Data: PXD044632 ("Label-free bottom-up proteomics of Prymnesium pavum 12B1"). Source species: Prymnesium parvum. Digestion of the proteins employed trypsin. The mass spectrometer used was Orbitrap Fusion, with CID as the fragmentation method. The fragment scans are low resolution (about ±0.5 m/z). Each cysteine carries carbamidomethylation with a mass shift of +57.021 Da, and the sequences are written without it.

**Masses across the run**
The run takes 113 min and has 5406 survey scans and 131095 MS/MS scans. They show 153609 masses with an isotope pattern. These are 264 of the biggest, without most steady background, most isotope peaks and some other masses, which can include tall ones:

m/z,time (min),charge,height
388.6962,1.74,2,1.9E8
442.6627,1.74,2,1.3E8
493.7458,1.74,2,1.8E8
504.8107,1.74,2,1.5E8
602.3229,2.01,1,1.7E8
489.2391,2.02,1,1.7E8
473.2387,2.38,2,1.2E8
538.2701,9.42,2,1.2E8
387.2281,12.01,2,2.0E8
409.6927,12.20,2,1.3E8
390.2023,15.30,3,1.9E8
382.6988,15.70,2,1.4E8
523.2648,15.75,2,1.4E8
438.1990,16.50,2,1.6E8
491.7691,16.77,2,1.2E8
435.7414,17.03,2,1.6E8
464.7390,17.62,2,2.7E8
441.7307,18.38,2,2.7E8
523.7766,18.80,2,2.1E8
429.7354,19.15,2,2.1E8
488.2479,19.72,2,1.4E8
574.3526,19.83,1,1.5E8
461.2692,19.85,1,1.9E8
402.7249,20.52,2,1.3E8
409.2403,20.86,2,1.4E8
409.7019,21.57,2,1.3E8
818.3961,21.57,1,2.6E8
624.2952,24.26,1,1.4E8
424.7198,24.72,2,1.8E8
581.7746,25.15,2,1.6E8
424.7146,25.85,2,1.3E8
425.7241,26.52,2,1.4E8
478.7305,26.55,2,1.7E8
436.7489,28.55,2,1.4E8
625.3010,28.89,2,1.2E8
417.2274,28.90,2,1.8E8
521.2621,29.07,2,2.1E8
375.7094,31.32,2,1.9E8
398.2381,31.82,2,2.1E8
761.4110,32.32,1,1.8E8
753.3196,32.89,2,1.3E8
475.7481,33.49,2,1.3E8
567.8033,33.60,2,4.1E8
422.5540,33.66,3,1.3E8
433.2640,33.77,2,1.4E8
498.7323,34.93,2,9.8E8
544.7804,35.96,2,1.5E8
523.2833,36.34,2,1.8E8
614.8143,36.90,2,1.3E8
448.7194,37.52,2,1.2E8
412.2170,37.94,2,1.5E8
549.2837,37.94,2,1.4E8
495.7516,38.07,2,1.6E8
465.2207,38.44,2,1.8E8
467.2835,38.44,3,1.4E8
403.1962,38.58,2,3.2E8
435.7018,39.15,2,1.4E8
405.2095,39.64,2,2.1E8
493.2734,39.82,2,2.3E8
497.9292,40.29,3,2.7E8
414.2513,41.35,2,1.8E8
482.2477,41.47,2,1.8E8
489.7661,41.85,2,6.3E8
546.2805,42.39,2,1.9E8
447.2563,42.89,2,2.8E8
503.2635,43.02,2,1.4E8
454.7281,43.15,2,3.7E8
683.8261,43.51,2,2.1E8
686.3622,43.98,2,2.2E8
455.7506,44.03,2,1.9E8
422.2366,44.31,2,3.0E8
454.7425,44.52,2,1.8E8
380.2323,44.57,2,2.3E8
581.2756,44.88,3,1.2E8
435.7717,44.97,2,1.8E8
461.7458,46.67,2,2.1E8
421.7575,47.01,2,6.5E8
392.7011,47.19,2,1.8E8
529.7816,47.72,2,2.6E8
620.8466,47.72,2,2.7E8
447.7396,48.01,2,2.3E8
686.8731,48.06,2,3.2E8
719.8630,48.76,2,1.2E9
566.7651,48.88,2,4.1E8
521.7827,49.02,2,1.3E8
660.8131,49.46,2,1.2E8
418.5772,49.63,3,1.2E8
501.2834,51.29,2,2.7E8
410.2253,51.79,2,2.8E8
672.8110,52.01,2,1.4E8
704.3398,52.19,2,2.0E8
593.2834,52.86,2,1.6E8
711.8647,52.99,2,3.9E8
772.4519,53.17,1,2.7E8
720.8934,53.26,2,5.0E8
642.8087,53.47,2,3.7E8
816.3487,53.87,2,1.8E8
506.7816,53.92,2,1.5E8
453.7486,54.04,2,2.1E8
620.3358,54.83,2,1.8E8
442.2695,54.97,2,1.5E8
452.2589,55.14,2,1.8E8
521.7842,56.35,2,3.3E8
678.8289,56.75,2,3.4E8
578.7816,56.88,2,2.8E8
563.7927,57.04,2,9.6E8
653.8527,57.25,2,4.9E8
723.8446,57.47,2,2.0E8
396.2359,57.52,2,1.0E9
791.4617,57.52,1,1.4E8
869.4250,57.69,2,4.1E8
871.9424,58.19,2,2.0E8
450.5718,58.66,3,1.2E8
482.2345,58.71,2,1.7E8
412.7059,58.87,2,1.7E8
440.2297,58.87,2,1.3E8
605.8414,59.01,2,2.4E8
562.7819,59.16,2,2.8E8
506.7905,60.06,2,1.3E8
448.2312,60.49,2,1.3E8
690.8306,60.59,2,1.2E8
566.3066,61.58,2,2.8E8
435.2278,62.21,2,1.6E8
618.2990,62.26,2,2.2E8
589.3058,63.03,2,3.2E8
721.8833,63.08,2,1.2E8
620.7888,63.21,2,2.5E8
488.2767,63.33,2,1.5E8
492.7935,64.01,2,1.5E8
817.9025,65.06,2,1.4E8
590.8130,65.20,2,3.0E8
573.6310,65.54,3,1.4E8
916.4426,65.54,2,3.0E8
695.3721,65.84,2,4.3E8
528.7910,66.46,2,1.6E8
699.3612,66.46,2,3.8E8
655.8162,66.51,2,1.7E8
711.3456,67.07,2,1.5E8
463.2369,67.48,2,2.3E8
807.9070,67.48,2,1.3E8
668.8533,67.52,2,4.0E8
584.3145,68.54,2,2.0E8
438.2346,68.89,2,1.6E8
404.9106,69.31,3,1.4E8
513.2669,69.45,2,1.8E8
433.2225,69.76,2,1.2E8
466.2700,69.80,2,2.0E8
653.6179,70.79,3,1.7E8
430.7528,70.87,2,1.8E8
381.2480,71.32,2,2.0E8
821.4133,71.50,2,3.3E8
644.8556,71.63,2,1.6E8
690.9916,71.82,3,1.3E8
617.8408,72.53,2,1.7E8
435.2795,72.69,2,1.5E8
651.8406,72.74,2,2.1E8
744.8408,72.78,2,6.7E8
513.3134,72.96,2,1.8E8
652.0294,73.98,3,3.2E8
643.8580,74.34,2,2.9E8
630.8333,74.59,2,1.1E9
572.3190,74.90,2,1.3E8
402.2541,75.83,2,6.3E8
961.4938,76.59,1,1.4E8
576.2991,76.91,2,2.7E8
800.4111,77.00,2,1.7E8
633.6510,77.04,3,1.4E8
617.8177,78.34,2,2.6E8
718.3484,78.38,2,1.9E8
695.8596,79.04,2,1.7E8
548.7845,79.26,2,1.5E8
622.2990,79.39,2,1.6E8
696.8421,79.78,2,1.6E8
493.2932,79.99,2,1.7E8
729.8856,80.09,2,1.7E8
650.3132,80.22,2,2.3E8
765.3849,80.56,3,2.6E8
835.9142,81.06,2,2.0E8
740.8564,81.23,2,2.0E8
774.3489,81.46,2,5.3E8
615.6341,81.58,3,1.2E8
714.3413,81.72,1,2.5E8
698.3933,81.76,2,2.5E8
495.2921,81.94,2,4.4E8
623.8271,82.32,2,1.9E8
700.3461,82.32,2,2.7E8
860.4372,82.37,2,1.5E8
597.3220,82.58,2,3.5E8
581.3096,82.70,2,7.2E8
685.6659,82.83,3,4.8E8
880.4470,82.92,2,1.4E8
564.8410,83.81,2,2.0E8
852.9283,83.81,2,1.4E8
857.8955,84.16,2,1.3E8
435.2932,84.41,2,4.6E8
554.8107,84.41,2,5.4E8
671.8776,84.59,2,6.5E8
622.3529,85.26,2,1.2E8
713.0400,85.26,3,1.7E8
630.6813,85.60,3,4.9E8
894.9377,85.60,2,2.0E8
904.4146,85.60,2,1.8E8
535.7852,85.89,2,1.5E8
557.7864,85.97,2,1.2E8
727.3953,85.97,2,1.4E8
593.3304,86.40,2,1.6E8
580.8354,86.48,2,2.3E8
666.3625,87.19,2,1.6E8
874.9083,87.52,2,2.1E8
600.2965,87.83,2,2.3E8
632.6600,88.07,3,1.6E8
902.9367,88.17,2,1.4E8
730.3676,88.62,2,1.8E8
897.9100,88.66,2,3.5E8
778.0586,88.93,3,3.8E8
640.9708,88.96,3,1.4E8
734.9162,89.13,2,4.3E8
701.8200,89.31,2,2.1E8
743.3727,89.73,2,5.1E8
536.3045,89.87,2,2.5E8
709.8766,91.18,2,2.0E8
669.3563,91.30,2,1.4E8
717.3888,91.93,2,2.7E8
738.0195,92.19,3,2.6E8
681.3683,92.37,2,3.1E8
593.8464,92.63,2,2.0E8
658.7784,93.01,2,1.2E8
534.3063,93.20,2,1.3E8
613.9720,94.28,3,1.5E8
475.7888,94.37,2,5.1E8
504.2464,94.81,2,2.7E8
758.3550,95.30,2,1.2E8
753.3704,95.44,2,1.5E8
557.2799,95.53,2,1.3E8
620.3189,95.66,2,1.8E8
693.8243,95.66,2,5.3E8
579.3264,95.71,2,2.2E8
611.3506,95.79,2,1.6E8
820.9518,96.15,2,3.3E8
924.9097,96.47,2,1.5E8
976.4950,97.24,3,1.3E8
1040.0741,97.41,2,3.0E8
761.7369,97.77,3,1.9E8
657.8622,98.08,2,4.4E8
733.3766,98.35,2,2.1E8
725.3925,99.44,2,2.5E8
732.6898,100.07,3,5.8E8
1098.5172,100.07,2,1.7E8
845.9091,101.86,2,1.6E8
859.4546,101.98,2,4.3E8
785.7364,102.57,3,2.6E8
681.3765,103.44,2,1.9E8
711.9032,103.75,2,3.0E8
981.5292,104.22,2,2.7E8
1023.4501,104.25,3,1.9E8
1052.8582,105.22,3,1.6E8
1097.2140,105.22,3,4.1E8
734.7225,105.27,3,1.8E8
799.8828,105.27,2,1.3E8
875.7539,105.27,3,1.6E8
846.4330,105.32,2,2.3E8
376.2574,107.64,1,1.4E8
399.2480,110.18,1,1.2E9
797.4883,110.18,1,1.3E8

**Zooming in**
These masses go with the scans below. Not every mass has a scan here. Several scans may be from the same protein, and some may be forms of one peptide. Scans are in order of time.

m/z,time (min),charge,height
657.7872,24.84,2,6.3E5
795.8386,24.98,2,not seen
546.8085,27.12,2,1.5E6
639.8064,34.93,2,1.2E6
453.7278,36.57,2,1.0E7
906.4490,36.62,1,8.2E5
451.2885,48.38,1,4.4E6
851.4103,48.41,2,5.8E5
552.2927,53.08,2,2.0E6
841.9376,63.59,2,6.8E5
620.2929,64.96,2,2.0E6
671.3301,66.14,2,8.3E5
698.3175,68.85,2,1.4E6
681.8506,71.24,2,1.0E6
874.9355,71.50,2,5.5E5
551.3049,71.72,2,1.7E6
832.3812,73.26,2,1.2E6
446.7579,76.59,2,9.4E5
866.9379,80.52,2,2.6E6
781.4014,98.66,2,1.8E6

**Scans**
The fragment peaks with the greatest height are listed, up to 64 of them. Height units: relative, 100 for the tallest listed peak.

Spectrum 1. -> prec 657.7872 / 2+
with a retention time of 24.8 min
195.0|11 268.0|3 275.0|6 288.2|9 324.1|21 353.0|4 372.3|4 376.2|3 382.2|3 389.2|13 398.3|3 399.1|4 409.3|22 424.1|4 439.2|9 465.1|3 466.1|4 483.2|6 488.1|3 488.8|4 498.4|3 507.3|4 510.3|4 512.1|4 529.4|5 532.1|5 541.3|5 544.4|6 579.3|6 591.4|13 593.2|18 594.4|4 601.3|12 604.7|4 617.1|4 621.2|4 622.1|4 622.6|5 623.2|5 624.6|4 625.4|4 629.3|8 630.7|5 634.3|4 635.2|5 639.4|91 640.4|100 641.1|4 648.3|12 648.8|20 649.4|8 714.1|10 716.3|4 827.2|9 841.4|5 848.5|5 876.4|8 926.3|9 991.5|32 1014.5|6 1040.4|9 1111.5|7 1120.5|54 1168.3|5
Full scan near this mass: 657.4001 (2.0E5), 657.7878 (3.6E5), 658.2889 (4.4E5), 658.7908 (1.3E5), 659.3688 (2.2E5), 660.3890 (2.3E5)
Assigned peaks:
ion	m/z
y3+ +AGK	275.0
y4+ +N	389.2
y5+ +V	488.1
y6+ +L	601.3
y8+ +CD	876.4
y9+ +D	991.5
y10+ +E	1120.5
y11++ +H	629.3
b2+ +GH	195.0
b3+ +E	324.1
b4+ +D	439.2
b6+ +CD	714.1
b7+ +L	827.2
b8+ +V	926.3
b9+ +N	1040.4
b10+ +A	1111.5
b11+ +G	1168.3
prec-H2O++	648.8
Peptide: GHEDCDLVNAGK [high, 99%]
Protein: Succinyl-CoA--3-ketoacid-CoA transferase (AB1Y20_008428, A0AB34IQ95)

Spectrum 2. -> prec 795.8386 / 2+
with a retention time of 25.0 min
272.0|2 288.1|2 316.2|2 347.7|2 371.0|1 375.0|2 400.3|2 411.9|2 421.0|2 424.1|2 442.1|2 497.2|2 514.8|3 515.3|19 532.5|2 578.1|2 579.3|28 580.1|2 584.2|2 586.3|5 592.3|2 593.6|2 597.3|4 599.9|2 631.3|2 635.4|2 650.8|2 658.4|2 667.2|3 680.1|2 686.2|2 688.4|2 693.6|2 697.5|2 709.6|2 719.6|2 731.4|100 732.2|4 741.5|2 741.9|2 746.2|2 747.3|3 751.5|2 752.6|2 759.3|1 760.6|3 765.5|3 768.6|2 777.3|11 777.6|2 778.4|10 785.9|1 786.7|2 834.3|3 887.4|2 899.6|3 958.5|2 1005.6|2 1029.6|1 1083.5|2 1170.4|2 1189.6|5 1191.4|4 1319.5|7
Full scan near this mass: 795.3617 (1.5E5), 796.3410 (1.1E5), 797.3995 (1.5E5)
Assigned peaks:
ion	m/z
y4+	400.3
y6+ +GE	586.3
y9+ +DGE	887.4
y11++ +AA	515.3
y12+ +C	1189.6
y16++	760.6
b13+	1191.4
b15+ +GA	1319.5
b8-H2O+	686.2
Peptide: ATTGACAADGEGEGAPR [high, 99%]
Protein: Protein kinase domain-containing protein (AB1Y20_000766, A0AB34K7K7)

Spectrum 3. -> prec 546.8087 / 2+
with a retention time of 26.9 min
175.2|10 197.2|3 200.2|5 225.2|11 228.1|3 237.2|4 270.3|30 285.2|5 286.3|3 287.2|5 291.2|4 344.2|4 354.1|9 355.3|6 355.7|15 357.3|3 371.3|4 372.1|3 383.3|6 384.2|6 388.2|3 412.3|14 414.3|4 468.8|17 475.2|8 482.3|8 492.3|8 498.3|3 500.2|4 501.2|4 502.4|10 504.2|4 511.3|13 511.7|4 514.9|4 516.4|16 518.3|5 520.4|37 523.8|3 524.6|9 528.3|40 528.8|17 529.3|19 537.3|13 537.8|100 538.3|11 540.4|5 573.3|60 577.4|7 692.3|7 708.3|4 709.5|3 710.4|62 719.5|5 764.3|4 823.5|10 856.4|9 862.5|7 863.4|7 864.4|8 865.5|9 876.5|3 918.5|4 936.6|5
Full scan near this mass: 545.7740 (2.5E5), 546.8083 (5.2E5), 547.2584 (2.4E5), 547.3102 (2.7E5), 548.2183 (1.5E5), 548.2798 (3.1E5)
Assigned peaks:
ion	m/z
y3+ +SGK	291.2
y6+ +PAG	516.4
y7+ +G	573.3
y7++	287.2
y8+ +H	710.4
y8++	355.7
y9+ +I	823.5
y9++	412.3
y10+ +L	936.6
y10++	468.8
y11++ +V	518.3
b3+ +GVL	270.3
b4+ +I	383.3
b5+ +H	520.4
b6+ +G	577.4
y6-H2O+	498.3
b5-H2O+	502.4
a5+	492.3
prec-H2O++	537.8
Peptide: GVLIHGPAGSGK [high, 99%]
Protein: Vesicle-fusing ATPase (AB1Y20_016670, A0AB34ICB6)

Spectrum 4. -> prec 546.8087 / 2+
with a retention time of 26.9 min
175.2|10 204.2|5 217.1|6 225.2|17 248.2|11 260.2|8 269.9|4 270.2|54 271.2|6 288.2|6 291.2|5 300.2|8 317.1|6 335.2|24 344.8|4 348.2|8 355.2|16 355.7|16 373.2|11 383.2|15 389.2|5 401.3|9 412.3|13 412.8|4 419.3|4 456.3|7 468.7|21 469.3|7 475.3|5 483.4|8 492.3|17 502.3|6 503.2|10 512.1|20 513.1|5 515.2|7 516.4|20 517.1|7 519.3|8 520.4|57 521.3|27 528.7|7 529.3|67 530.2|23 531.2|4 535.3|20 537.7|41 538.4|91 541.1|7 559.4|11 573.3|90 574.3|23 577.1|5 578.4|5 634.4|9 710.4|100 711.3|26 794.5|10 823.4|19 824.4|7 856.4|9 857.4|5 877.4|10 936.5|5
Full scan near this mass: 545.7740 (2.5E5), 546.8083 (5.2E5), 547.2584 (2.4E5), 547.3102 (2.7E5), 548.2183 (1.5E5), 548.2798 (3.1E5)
Same precursor as scan 3 and at about the same time. Recurring here: scan 3's y6+, y7+, y8+, y8++, y9+, y9++, y10+ and y10++.
Assigned peaks:
ion	m/z
y2+ +GK	204.2
y3+ +S	291.2
y4+ +G	348.2
y5+ +A	419.3
y6+ +P	516.4
y7+ +G	573.3
y8+ +H	710.4
y8++	355.7
y9+ +I	823.4
y9++	412.3
y10+ +L	936.5
y10++	468.7
b3+ +GVL	270.2
b4+ +I	383.2
b5+ +H	520.4
b8++ +GPA	373.2
y5-H2O+	401.3
b5-H2O+	502.3
b6-H2O+	559.4
a4+	355.2
a5+	492.3
prec-H2O++	537.7
y7+ iso1	574.3
y8+ iso1	711.3
y9+ iso1	824.4
Peptide: GVLIHGPAGSGK [high, 99%]
Protein: Vesicle-fusing ATPase (AB1Y20_016670, A0AB34ICB6)

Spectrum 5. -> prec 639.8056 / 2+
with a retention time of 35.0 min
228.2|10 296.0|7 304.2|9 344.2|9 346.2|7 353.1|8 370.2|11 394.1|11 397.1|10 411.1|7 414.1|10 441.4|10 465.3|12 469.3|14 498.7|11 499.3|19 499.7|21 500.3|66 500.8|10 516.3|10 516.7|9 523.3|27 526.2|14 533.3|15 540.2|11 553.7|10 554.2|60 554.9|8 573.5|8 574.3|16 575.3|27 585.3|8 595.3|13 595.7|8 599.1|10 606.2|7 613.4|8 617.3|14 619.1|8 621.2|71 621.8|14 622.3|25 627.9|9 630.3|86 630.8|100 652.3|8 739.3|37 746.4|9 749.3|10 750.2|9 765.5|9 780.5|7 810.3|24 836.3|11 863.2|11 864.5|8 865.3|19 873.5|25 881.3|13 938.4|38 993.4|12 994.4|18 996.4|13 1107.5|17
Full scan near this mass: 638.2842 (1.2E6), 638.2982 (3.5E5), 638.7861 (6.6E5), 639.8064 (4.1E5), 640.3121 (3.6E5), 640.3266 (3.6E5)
Assigned peaks:
ion	m/z
y4+	523.3
y5+ +E	652.3
y6+ +S	739.3
y7+ +A	810.3
y8+ +A	881.3
y9+ +G	938.4
b3+ +VGA	228.2
b6+ +LGA	469.3
b7+ +A	540.2
y3-NH3+	346.2
a5+ or y6++	370.2
prec-H2O++	630.8
Peptide: VGALGAASECTSR [high, 99%]
Protein: Midasin (AB1Y20_014548, A0AB34IEG9)

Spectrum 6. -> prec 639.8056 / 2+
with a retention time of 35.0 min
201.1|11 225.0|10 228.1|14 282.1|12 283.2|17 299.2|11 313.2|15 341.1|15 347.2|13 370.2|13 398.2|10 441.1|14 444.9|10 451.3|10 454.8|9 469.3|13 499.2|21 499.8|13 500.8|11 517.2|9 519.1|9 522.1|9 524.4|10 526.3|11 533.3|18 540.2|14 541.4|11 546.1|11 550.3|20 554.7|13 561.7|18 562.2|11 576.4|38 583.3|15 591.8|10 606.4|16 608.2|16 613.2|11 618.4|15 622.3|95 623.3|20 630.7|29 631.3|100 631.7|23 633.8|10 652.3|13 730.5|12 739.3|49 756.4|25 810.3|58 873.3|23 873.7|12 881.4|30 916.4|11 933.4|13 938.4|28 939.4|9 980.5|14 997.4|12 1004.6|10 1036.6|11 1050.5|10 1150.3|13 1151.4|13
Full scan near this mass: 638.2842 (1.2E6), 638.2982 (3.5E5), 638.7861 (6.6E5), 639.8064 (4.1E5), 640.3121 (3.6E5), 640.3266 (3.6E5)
Same precursor as scan 5 and at about the same time. The peaks in common include that scan's b3+, b6+, y5+, y6+, y7+, y8+ and y9+.
Assigned peaks:
ion	m/z
y5+	652.3
y6+ +S	739.3
y7+ +A	810.3
y8+ +A	881.4
y9+ +G	938.4
y10++ +L	526.3
b3+ +VGA	228.1
b4+ +L	341.1
b5+ +G	398.2
b6+ +A	469.3
b9+ +ASE	756.4
b10+ +C	916.4
b6-H2O+	451.3
a4+	313.2
a5+ or y6++	370.2
prec-H2O++	630.7
y9+ iso1	939.4
Peptide: VGALGAASECTSR [high, 99%]
Protein: Midasin (AB1Y20_014548, A0AB34IEG9)

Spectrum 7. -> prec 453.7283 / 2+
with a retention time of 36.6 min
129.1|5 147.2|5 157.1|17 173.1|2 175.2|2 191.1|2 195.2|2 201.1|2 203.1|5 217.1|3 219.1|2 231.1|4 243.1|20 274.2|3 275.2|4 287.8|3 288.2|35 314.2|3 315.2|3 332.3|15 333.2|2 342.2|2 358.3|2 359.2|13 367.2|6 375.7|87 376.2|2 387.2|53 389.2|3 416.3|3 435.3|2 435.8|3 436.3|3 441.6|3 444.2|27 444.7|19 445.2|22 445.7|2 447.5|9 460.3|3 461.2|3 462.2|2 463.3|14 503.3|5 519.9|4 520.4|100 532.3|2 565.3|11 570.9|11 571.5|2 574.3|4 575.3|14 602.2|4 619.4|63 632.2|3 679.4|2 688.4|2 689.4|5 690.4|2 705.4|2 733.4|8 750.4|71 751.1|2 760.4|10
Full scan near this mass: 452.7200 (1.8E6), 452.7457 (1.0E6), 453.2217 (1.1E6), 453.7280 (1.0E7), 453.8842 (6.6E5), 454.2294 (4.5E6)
Assigned peaks:
ion	m/z
y1+ +K	147.2
y3+ +GA	275.2
y6+ +KES	619.4
y8++ +SA	389.2
b2+ +ES	217.1
b3+ +A	288.2
b4+ +K	416.3
b6+ +ES	632.2
b7+ +G	689.4
b8+ +A	760.4
y1-H2O+	129.1
prec-H2O++	444.7
Peptide: ESAKESGAK [fairly high, 90%]; alternatively ESGAKESAK [very low, 5%]
Protein: SMB domain-containing protein (AB1Y20_016897, A0AB34ICH0)

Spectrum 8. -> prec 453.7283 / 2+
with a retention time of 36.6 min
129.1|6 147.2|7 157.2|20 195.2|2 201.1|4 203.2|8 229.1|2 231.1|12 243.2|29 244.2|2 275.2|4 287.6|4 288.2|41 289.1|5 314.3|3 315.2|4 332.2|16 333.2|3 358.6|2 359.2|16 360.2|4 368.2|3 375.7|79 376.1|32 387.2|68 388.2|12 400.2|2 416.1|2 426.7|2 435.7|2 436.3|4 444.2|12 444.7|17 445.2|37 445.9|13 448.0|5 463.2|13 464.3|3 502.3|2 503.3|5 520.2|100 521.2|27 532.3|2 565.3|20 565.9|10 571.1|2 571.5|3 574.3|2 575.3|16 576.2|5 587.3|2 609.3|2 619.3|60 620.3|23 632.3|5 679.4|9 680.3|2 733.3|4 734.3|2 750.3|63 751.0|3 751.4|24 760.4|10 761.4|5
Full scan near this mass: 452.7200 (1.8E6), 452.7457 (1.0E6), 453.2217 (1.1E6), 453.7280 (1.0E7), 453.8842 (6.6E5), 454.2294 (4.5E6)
Assigned peaks:
ion	m/z
y1+ +K	147.2
y3+ +GA	275.2
y6+ +KES	619.3
b3+ +ESA	288.2
b6+ +KES	632.3
b8+ +GA	760.4
y1-H2O+	129.1
y2-NH3+	201.1
prec-H2O++	444.7
y6+ iso1	620.3
b8+ iso1	761.4
Peptide: ESAKESGAK [very low, 35%]; alternatively GVSSSSSPAK [very low, 10%]
Protein: SMB domain-containing protein (AB1Y20_016897, A0AB34ICH0), if the peptide is right

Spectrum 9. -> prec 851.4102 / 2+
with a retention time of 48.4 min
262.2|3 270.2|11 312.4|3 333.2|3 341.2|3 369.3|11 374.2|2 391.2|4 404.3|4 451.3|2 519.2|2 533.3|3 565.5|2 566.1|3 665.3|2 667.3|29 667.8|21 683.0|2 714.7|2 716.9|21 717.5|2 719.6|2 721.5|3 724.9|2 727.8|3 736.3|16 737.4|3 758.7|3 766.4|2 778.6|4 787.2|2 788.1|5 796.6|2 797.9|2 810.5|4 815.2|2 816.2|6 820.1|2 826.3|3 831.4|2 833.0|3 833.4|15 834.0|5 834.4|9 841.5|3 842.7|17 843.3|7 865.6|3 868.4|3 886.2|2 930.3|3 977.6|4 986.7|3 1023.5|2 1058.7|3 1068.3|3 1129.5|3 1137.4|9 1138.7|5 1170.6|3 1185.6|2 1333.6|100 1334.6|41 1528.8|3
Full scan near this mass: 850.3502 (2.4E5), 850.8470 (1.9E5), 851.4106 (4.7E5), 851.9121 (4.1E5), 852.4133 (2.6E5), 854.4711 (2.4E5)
Assigned peaks:
ion	m/z
y2+ +SR	262.2
y3+ +A	333.2
y4+ +A	404.3
y5+ +D	519.2
y7+ +SD	721.5
y10+ +CQQ	1137.4
y12+ +PV	1333.6
y12++	667.3
y13++ +V	716.9
y14++ +V	766.4
b3+ +VAV	270.2
b4+ +V	369.3
b6+ +PV	565.5
y8-H2O+	831.4
prec-H2O++	842.7
y12+ iso1	1334.6
Peptide: VAVVPVCQQSDDAASR [high, 99%]
Protein: Phospholipase B-like (AB1Y20_019711, A0AB34JV56)

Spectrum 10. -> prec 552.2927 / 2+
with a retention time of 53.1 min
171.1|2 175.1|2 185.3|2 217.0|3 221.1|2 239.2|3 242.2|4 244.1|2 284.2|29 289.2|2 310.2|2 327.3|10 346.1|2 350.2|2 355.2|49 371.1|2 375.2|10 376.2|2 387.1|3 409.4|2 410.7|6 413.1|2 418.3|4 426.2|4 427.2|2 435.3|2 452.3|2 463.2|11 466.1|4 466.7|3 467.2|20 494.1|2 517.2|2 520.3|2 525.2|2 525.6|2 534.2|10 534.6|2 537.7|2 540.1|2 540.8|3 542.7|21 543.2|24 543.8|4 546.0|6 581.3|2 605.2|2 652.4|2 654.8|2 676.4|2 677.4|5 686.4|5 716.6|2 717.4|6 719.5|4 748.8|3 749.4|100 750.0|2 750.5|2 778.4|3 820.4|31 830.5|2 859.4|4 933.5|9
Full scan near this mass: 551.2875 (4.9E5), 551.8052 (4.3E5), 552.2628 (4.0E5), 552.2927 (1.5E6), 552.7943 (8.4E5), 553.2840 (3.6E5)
Assigned peaks:
ion	m/z
y4+	418.3
y5+ +Y	581.3
y7+ +PA	749.4
y7++	375.2
y8+ +A	820.4
y8++	410.7
y9+ +I	933.5
y9++	467.2
b2+ +GI	171.1
b3+ +I	284.2
b4+ +A	355.2
b5+ +P	452.3
b7+ +AY	686.4
a4+	327.3
prec-H2O++	543.2
Peptide: GIIAPAYEGGR [high, 99%]
Protein: Choline monooxygenase, chloroplastic (AB1Y20_013604, A0AB34IGR8)

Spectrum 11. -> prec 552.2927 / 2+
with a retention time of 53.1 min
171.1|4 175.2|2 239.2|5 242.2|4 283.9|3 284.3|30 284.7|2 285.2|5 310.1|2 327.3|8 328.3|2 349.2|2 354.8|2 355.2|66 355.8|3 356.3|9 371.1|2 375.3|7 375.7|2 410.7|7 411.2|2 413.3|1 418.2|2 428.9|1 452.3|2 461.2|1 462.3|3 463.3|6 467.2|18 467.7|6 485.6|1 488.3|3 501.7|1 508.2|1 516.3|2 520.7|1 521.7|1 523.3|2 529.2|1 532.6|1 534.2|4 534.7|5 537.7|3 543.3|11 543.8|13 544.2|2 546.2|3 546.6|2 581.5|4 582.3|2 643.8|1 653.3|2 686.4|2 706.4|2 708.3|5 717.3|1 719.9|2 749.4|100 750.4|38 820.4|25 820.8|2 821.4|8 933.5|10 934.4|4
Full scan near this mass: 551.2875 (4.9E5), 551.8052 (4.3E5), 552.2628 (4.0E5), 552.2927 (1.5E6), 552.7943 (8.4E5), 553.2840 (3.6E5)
The same precursor as scan 10 and at about the same time. Recurring here: that scan's b7+, y4+, y7+, y7++, y8+, y8++, y9+ and y9++.
Assigned peaks:
ion	m/z
y4+	418.2
y7+ +PAY	749.4
y7++	375.3
y8+ +A	820.4
y8++	410.7
y9+ +I	933.5
y9++	467.2
b2+ +GI	171.1
b3+ +I	284.3
b4+ +A	355.2
b5+ +P	452.3
b6+ +A	523.3
b7+ +Y	686.4
a4+	327.3
prec-H2O++	543.3
y7+ iso1	750.4
y9+ iso1	934.4
Peptide: GIIAPAYEGGR [high, 99%]
Protein: Choline monooxygenase, chloroplastic (AB1Y20_013604, A0AB34IGR8)

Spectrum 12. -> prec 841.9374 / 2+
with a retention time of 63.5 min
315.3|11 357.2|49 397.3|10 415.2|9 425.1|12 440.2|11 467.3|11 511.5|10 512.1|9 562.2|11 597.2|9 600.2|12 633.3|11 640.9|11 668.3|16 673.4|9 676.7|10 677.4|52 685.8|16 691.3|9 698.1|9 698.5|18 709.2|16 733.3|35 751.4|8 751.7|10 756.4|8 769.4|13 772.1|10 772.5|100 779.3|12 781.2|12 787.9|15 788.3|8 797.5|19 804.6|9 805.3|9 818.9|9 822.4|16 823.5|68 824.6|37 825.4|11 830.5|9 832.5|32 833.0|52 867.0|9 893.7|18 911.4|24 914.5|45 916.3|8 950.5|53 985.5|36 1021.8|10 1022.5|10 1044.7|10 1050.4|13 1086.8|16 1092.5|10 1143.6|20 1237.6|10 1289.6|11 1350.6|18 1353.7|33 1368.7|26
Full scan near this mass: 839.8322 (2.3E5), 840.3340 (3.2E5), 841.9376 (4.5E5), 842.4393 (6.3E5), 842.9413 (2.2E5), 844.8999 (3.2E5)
Assigned peaks:
ion	m/z
y3+ +PAK	315.3
y7+	772.5
y9+ +AA	914.5
y10+ +A	985.5
y12+ +GT	1143.6
y14+ +PI	1353.7
y14++	677.4
b7+	698.5
b8+ +A	769.4
b10+ +AA	911.4
b13+ +PTQ	1237.6
b14+ +M	1368.7
b8-H2O+	751.4
b9-H2O+	822.4
b14-H2O+	1350.6
prec-H2O++	833.0
Peptide: LSEPIGTAAAPTQMPAK [high, 99%]
Protein: C-type lectin domain-containing protein (AB1Y20_011435, A0AB34IPJ6)

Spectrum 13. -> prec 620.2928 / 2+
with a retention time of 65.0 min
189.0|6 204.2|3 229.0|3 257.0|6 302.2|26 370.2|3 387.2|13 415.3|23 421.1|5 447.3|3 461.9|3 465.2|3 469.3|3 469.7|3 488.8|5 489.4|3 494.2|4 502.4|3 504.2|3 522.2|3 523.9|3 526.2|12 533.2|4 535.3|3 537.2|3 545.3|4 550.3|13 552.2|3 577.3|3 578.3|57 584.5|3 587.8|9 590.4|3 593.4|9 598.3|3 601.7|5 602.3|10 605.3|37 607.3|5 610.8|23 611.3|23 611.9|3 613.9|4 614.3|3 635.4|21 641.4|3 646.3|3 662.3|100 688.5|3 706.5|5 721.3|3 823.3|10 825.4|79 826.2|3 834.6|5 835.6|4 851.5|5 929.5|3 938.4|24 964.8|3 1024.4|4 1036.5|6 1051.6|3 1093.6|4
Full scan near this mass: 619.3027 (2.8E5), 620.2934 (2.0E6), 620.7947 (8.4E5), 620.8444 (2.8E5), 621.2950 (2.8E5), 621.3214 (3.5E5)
Assigned peaks:
ion	m/z
y2+ +GK	204.2
y4+ +GC	421.1
y6+ +PS	605.3
y7+ +G	662.3
y8+ +Y	825.4
y9+ +L	938.4
y9++	469.7
y10+ +L	1051.6
y10++	526.2
b2+ +GM	189.0
b3+ +L	302.2
b4+ +L	415.3
b5+ +Y	578.3
b6+ +G	635.4
b10+	1036.5
b11+ +G	1093.6
a4+	387.2
a5+	550.3
a6+	607.3
prec-H2O++	611.3
y8+ iso1	826.2
Peptide: GMLLYGPSGCGK [high, 99%]
Protein: Vesicle-fusing ATPase (AB1Y20_016670, A0AB34ICB6)

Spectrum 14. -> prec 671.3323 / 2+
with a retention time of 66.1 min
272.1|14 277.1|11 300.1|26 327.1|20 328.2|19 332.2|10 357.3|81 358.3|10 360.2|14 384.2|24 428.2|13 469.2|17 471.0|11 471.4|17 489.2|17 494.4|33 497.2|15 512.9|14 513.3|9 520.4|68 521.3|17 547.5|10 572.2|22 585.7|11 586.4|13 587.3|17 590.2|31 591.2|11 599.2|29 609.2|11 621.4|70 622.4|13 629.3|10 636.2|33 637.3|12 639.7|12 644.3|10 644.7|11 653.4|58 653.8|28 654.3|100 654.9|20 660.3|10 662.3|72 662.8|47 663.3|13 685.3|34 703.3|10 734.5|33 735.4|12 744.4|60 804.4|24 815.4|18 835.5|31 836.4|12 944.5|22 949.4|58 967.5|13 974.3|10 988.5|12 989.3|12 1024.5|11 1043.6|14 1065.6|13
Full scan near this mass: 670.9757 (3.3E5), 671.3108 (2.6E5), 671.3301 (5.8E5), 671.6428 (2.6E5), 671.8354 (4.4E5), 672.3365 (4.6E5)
Assigned peaks:
ion	m/z
y3+ +PLK	357.3
y4+ +Y	520.4
y5+ +T	621.4
y6+ +L	734.5
y7+ +T	835.5
y9+ +TE	1065.6
b2+ +EM(ox)	277.1
b3-H2O+	360.2
b4-H2O+	489.2
b5-H2O+	590.2
b6-H2O+	703.3
b7-H2O+	804.4
b8-H2O+	967.5
prec-H2O++	662.3
y3+ iso1	358.3
y4+ iso1	521.3
b5-H2O+ iso1	591.2
y5+ iso1	622.4
y6+ iso1	735.4
y7+ iso1	836.4
Peptide: EM(ox)TETLTYPLK [fairly high, 90%]
Protein: Vesicle-fusing ATPase (AB1Y20_016670, A0AB34ICB6)

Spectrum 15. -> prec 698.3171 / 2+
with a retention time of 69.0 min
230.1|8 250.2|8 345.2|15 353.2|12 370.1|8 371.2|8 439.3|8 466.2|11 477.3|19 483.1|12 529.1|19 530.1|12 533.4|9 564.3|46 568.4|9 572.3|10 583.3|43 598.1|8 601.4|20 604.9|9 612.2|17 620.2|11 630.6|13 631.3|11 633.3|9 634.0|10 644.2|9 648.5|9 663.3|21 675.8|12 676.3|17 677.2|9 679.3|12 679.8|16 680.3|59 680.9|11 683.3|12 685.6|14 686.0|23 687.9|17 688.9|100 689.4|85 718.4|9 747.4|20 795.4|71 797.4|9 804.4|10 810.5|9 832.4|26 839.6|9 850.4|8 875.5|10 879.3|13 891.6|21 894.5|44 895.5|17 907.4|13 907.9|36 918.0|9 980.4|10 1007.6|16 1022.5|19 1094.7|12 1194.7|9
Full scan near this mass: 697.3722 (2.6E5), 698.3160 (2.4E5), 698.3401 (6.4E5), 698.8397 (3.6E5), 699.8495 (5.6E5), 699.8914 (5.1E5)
Assigned peaks:
ion	m/z
y4+	477.3
y5+ +S	564.3
y6+ +V	663.3
y8+ +DL	891.6
y9+ +M	1022.5
b7+	620.2
b9+ +LV	832.4
a9+	804.4
prec-H2O++	688.9
Peptide: GMGGAMDLVSSQSR [fairly high, 90%]
Protein: Succinyl-CoA--3-ketoacid-CoA transferase (AB1Y20_008428, A0AB34IQ95)

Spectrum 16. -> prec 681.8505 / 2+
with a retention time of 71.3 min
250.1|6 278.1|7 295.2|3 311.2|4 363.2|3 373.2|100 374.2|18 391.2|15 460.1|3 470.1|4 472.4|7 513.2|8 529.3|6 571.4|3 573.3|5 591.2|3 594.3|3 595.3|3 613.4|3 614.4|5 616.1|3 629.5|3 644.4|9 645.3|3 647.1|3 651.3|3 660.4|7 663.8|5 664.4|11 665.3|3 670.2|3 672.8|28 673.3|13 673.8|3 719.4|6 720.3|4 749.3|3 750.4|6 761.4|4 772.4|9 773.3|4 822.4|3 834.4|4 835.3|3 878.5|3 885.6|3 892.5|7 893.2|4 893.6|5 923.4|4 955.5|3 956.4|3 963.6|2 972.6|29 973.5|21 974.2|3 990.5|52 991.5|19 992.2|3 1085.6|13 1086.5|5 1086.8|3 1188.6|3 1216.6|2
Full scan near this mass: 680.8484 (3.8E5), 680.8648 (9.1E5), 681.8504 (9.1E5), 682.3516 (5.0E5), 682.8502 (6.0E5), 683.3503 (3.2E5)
Assigned peaks:
ion	m/z
y3+ +PTR	373.2
y4+ +V	472.4
y5+ +G	529.3
y6+ +D	644.4
y7+ +Q	772.4
y8+ +L	885.6
y9+ +S	972.6
y10+ +I	1085.6
b2+ +NY	278.1
b3+ +I	391.2
b5+ +SL	591.2
b6+ +Q	719.4
b7+ +D	834.4
b9+ +GV	990.5
b11+ +PT	1188.6
y9-NH3+	955.5
b5-H2O+	573.3
a2+	250.1
a3+	363.2
prec-H2O++	672.8
y6+ iso1	645.3
b6+ iso1	720.3
y7+ iso1	773.3
b9+ iso1	991.5
y10+ iso1	1086.5
Peptide: NYISLQDGVPTR [high, 99%]
Protein: C-type lectin domain-containing protein (AB1Y20_011435, A0AB34IPJ6)

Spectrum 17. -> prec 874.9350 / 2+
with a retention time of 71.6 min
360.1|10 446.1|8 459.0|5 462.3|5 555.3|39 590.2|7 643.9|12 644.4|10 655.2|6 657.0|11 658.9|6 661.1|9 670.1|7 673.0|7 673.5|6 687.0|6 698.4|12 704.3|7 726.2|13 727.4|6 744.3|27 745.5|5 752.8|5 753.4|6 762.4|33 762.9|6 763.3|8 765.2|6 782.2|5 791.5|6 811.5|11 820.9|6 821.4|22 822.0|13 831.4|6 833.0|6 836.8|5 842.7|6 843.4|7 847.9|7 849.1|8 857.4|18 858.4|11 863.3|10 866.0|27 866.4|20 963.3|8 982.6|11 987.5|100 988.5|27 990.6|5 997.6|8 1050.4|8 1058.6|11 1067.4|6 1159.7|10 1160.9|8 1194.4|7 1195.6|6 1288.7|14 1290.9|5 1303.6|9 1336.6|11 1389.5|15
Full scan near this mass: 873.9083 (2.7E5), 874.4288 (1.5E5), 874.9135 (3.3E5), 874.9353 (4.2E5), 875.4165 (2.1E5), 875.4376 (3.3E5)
Assigned peaks:
ion	m/z
y6+	704.3
y9+ +PGE	987.5
y10+ +A	1058.6
y11+ +T	1159.7
y12+ +E	1288.7
b3+ +M(ox)VL	360.1
b5+ +TE	590.2
b7+ +TA	762.4
b7-H2O+	744.3
a8+	831.4
prec-H2O++	866.0
y9+ iso1	988.5
Peptide: M(ox)VLTETAPGETVESIR [high, 99%]
Protein: Succinyl-CoA--3-ketoacid-CoA transferase (AB1Y20_008428, A0AB34IQ95)

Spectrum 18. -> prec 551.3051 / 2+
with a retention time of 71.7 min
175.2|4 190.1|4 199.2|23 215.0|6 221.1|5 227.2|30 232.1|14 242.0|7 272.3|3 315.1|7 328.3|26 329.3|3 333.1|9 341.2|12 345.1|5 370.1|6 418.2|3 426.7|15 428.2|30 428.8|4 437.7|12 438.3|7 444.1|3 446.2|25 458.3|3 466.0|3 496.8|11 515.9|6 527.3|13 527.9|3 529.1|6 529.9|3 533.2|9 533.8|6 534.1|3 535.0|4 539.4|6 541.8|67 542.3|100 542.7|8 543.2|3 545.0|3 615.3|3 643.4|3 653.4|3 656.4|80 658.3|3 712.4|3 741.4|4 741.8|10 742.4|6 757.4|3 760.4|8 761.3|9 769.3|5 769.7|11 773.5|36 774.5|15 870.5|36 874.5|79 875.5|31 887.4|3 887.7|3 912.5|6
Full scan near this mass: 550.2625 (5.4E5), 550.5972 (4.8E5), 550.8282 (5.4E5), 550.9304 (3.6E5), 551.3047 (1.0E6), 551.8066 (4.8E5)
Assigned peaks:
ion	m/z
y1+ +R	175.2
y3+ +GL	345.1
y6+ +PIT	656.4
y7+ +L	769.7
y8+ +T	870.5
y9++ +C	515.9
b2+ +AC	232.1
b3+ +T	333.1
b7+	757.4
y3-NH3+	328.3
y8-H2O++	426.7
b3-H2O+	315.1
b4-H2O+	428.2
a4+	418.2
b4+ or y4+	446.2
prec-H2O++	542.3
Peptide: ACTLPITGLR [high, 99%]
Protein: Succinyl-CoA--3-ketoacid-CoA transferase (AB1Y20_008428, A0AB34IQ95)

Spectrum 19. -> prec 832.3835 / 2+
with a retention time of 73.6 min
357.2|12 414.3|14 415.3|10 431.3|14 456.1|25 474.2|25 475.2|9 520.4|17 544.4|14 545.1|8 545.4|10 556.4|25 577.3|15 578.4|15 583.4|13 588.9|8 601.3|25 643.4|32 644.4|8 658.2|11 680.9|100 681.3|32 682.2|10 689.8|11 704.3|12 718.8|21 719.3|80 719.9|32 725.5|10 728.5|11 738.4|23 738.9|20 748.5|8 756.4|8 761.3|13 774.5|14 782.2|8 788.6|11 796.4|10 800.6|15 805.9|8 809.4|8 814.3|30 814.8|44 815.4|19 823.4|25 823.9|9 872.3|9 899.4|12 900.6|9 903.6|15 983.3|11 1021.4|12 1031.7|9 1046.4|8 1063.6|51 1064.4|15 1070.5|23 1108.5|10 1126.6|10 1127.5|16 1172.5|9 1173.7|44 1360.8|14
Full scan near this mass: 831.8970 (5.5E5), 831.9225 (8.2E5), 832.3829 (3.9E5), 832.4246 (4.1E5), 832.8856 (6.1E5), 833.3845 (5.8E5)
Assigned peaks:
ion	m/z
y5+	556.4
y6+ +S	643.4
y7+ +M	774.5
y8+ +E	903.6
y9+ +C	1063.6
y10++ +L	588.9
y12+ +PS	1360.8
y12++	680.9
y13++ +D	738.4
y14++ +S	782.2
b6+	601.3
b7+ +C	761.3
b9+ +EM	1021.4
b10+ +S	1108.5
y7-H2O+	756.4
y9-NH3+	1046.4
b6-H2O+	583.4
b8-H2O+	872.3
prec-H2O++	823.4
y6+ iso1	644.4
Peptide: TSDPSLCEMSPQALK [high, 99%]
Protein: Vesicle-fusing ATPase (AB1Y20_016670, A0AB34ICB6)

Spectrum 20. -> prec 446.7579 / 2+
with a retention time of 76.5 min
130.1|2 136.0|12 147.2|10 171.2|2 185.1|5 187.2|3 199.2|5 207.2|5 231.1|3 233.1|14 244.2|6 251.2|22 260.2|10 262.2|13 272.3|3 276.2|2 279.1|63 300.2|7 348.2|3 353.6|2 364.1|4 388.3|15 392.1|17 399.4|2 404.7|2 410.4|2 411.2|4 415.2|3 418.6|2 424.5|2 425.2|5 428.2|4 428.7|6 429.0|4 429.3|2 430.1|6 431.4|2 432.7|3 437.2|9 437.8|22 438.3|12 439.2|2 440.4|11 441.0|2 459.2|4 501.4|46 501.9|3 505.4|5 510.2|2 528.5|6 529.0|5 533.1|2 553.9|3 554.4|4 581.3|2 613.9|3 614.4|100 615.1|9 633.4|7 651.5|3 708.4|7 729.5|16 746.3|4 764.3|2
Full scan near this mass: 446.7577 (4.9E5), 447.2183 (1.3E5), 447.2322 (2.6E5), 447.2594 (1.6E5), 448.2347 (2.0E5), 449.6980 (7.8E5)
Assigned peaks:
ion	m/z
y1+ +K	147.2
y2+ +I	260.2
y3+ +Q	388.3
y4+ +L	501.4
y5+ +I	614.4
y6+ +D	729.5
b2+ +YD	279.1
b3+ +I	392.1
b4+ +L	505.4
b5+ +Q	633.4
y1-NH3+	130.1
a2+	251.2
a3+	364.1
prec-H2O++	437.8
Peptide: YDILQIK [high, 99%]
Protein: Vesicle-fusing ATPase (AB1Y20_016670, A0AB34ICB6)

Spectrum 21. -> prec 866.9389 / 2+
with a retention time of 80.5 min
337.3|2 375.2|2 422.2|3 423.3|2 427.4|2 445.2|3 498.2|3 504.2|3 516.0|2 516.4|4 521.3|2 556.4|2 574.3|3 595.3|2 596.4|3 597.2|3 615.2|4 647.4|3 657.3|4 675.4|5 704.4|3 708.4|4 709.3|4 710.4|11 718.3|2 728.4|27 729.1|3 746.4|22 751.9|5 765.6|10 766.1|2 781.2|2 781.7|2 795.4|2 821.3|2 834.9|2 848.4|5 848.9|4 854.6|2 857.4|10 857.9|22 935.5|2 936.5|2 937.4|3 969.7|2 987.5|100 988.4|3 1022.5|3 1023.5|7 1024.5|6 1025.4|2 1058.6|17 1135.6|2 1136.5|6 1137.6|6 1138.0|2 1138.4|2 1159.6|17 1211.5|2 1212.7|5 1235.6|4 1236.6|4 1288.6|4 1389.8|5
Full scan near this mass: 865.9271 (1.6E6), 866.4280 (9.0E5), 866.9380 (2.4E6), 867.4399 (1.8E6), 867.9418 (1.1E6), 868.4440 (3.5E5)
Against scan 17, the neutral mass is about 15.99 Da lighter. Recurring here: scan 17's y6+, y9+, y10+, y11+ and y12+. Moved by the same mass: that scan's b5+ to 574.3, b7+ to 746.4.
Assigned peaks:
ion	m/z
y3+ +SIR	375.2
y4+ +E	504.2
y6+ +TV	704.4
y9+ +PGE	987.5
y10+ +A	1058.6
y11+ +T	1159.6
y12+ +E	1288.6
y13+ +T	1389.8
y14++ +L	751.9
b4+	445.2
b5+ +E	574.3
b6+ +T	675.4
b7+ +A	746.4
b5-H2O+	556.4
b6-H2O+	657.3
b7-H2O+	728.4
b12-H2O+	1211.5
a6+	647.4
a7+	718.3
prec-H2O++	857.9
y9+ iso1	988.4
Peptide: MVLTETAPGETVESIR [high, 99%]
Protein: Succinyl-CoA--3-ketoacid-CoA transferase (AB1Y20_008428, A0AB34IQ95)

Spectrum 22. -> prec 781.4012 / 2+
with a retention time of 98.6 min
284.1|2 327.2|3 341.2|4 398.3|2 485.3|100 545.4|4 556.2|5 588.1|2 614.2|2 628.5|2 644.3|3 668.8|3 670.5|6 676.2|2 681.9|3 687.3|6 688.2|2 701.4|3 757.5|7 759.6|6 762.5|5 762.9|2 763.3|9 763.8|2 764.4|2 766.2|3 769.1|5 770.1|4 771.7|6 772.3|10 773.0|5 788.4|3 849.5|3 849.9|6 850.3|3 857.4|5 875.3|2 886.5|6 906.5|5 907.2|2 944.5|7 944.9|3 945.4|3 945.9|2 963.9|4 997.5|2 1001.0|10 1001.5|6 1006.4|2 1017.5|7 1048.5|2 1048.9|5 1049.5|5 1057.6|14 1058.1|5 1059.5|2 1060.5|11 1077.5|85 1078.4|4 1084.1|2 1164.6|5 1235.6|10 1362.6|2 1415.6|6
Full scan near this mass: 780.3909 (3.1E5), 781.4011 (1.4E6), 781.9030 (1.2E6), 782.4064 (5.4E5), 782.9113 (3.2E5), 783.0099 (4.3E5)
Assigned peaks:
ion	m/z
y4+	485.3
y5+ +A	556.2
y6+ +N	670.5
y7+ +S	757.5
y8+ +E	886.5
y9+ +M	1017.5
y10+ +F	1164.6
y11+ +A	1235.6
b3+ +NLV	327.2
b4+ +A	398.3
b5+ +F	545.4
b9+	1006.4
b10+ +A	1077.5
b7-NH3+	788.4
b8-NH3+	875.3
b10-H2O+	1059.5
b10-NH3+	1060.5
a10+	1049.5
prec-H2O++	772.3
b10+ iso1	1078.4
Peptide: NLVAFMESNAPLQK [high, 99%]
Protein: Defective in cullin neddylation protein (AB1Y20_004726, A0AB34IXG1)

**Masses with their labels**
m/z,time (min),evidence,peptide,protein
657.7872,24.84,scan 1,GHEDCDLVNAGK,Succinyl-CoA--3-ketoacid-CoA transferase (A0AB34IQ95)
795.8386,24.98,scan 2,ATTGACAADGEGEGAPR,Protein kinase domain-containing protein (A0AB34K7K7)
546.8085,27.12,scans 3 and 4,GVLIHGPAGSGK,Vesicle-fusing ATPase (A0AB34ICB6)
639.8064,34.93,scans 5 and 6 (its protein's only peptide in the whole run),VGALGAASECTSR,Midasin (A0AB34IEG9) (rests on one peptide)
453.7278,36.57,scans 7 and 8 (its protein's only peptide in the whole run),ESAKESGAK,SMB domain-containing protein (A0AB34ICH0) (rests on one peptide)
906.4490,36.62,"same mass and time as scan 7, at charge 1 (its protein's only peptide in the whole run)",ESAKESGAK,SMB domain-containing protein (A0AB34ICH0) (rests on one peptide)
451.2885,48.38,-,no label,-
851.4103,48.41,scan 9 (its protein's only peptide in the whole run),VAVVPVCQQSDDAASR,Phospholipase B-like (A0AB34JV56) (rests on one peptide)
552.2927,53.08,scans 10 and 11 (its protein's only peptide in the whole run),GIIAPAYEGGR,"Choline monooxygenase, chloroplastic (A0AB34IGR8) (rests on one peptide)"
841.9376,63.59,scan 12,LSEPIGTAAAPTQMPAK,C-type lectin domain-containing protein (A0AB34IPJ6)
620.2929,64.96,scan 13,GMLLYGPSGCGK,Vesicle-fusing ATPase (A0AB34ICB6)
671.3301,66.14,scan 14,EM(ox)TETLTYPLK,Vesicle-fusing ATPase (A0AB34ICB6)
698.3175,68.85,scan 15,GMGGAMDLVSSQSR,Succinyl-CoA--3-ketoacid-CoA transferase (A0AB34IQ95)
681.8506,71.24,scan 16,NYISLQDGVPTR,C-type lectin domain-containing protein (A0AB34IPJ6)
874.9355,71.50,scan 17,M(ox)VLTETAPGETVESIR,Succinyl-CoA--3-ketoacid-CoA transferase (A0AB34IQ95)
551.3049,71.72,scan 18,ACTLPITGLR,Succinyl-CoA--3-ketoacid-CoA transferase (A0AB34IQ95)
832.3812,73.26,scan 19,TSDPSLCEMSPQALK,Vesicle-fusing ATPase (A0AB34ICB6)
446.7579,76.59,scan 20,YDILQIK,Vesicle-fusing ATPase (A0AB34ICB6)
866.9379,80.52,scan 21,MVLTETAPGETVESIR,Succinyl-CoA--3-ketoacid-CoA transferase (A0AB34IQ95)
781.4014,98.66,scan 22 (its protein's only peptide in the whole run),NLVAFMESNAPLQK,Defective in cullin neddylation protein (A0AB34IXG1) (rests on one peptide)

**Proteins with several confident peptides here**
- Scans 1, 15, 17, 18 and 21: 4 peptides of Succinyl-CoA--3-ketoacid-CoA transferase (AB1Y20_008428, A0AB34IQ95). These scans cover residues 61-72, 126-139, 158-167 and 188-203 of its 222 residues.
- Scans 3, 4, 13, 14, 19 and 20: 5 peptides of Vesicle-fusing ATPase (AB1Y20_016670, A0AB34ICB6). These scans cover residues 69-83, 287-298, 425-431, 535-545 and 560-571 of its 800 residues.
- Scans 12 and 16: 2 peptides of C-type lectin domain-containing protein (AB1Y20_011435, A0AB34IPJ6). These scans cover residues 697-713 and 2765-2776 of its 4167 residues.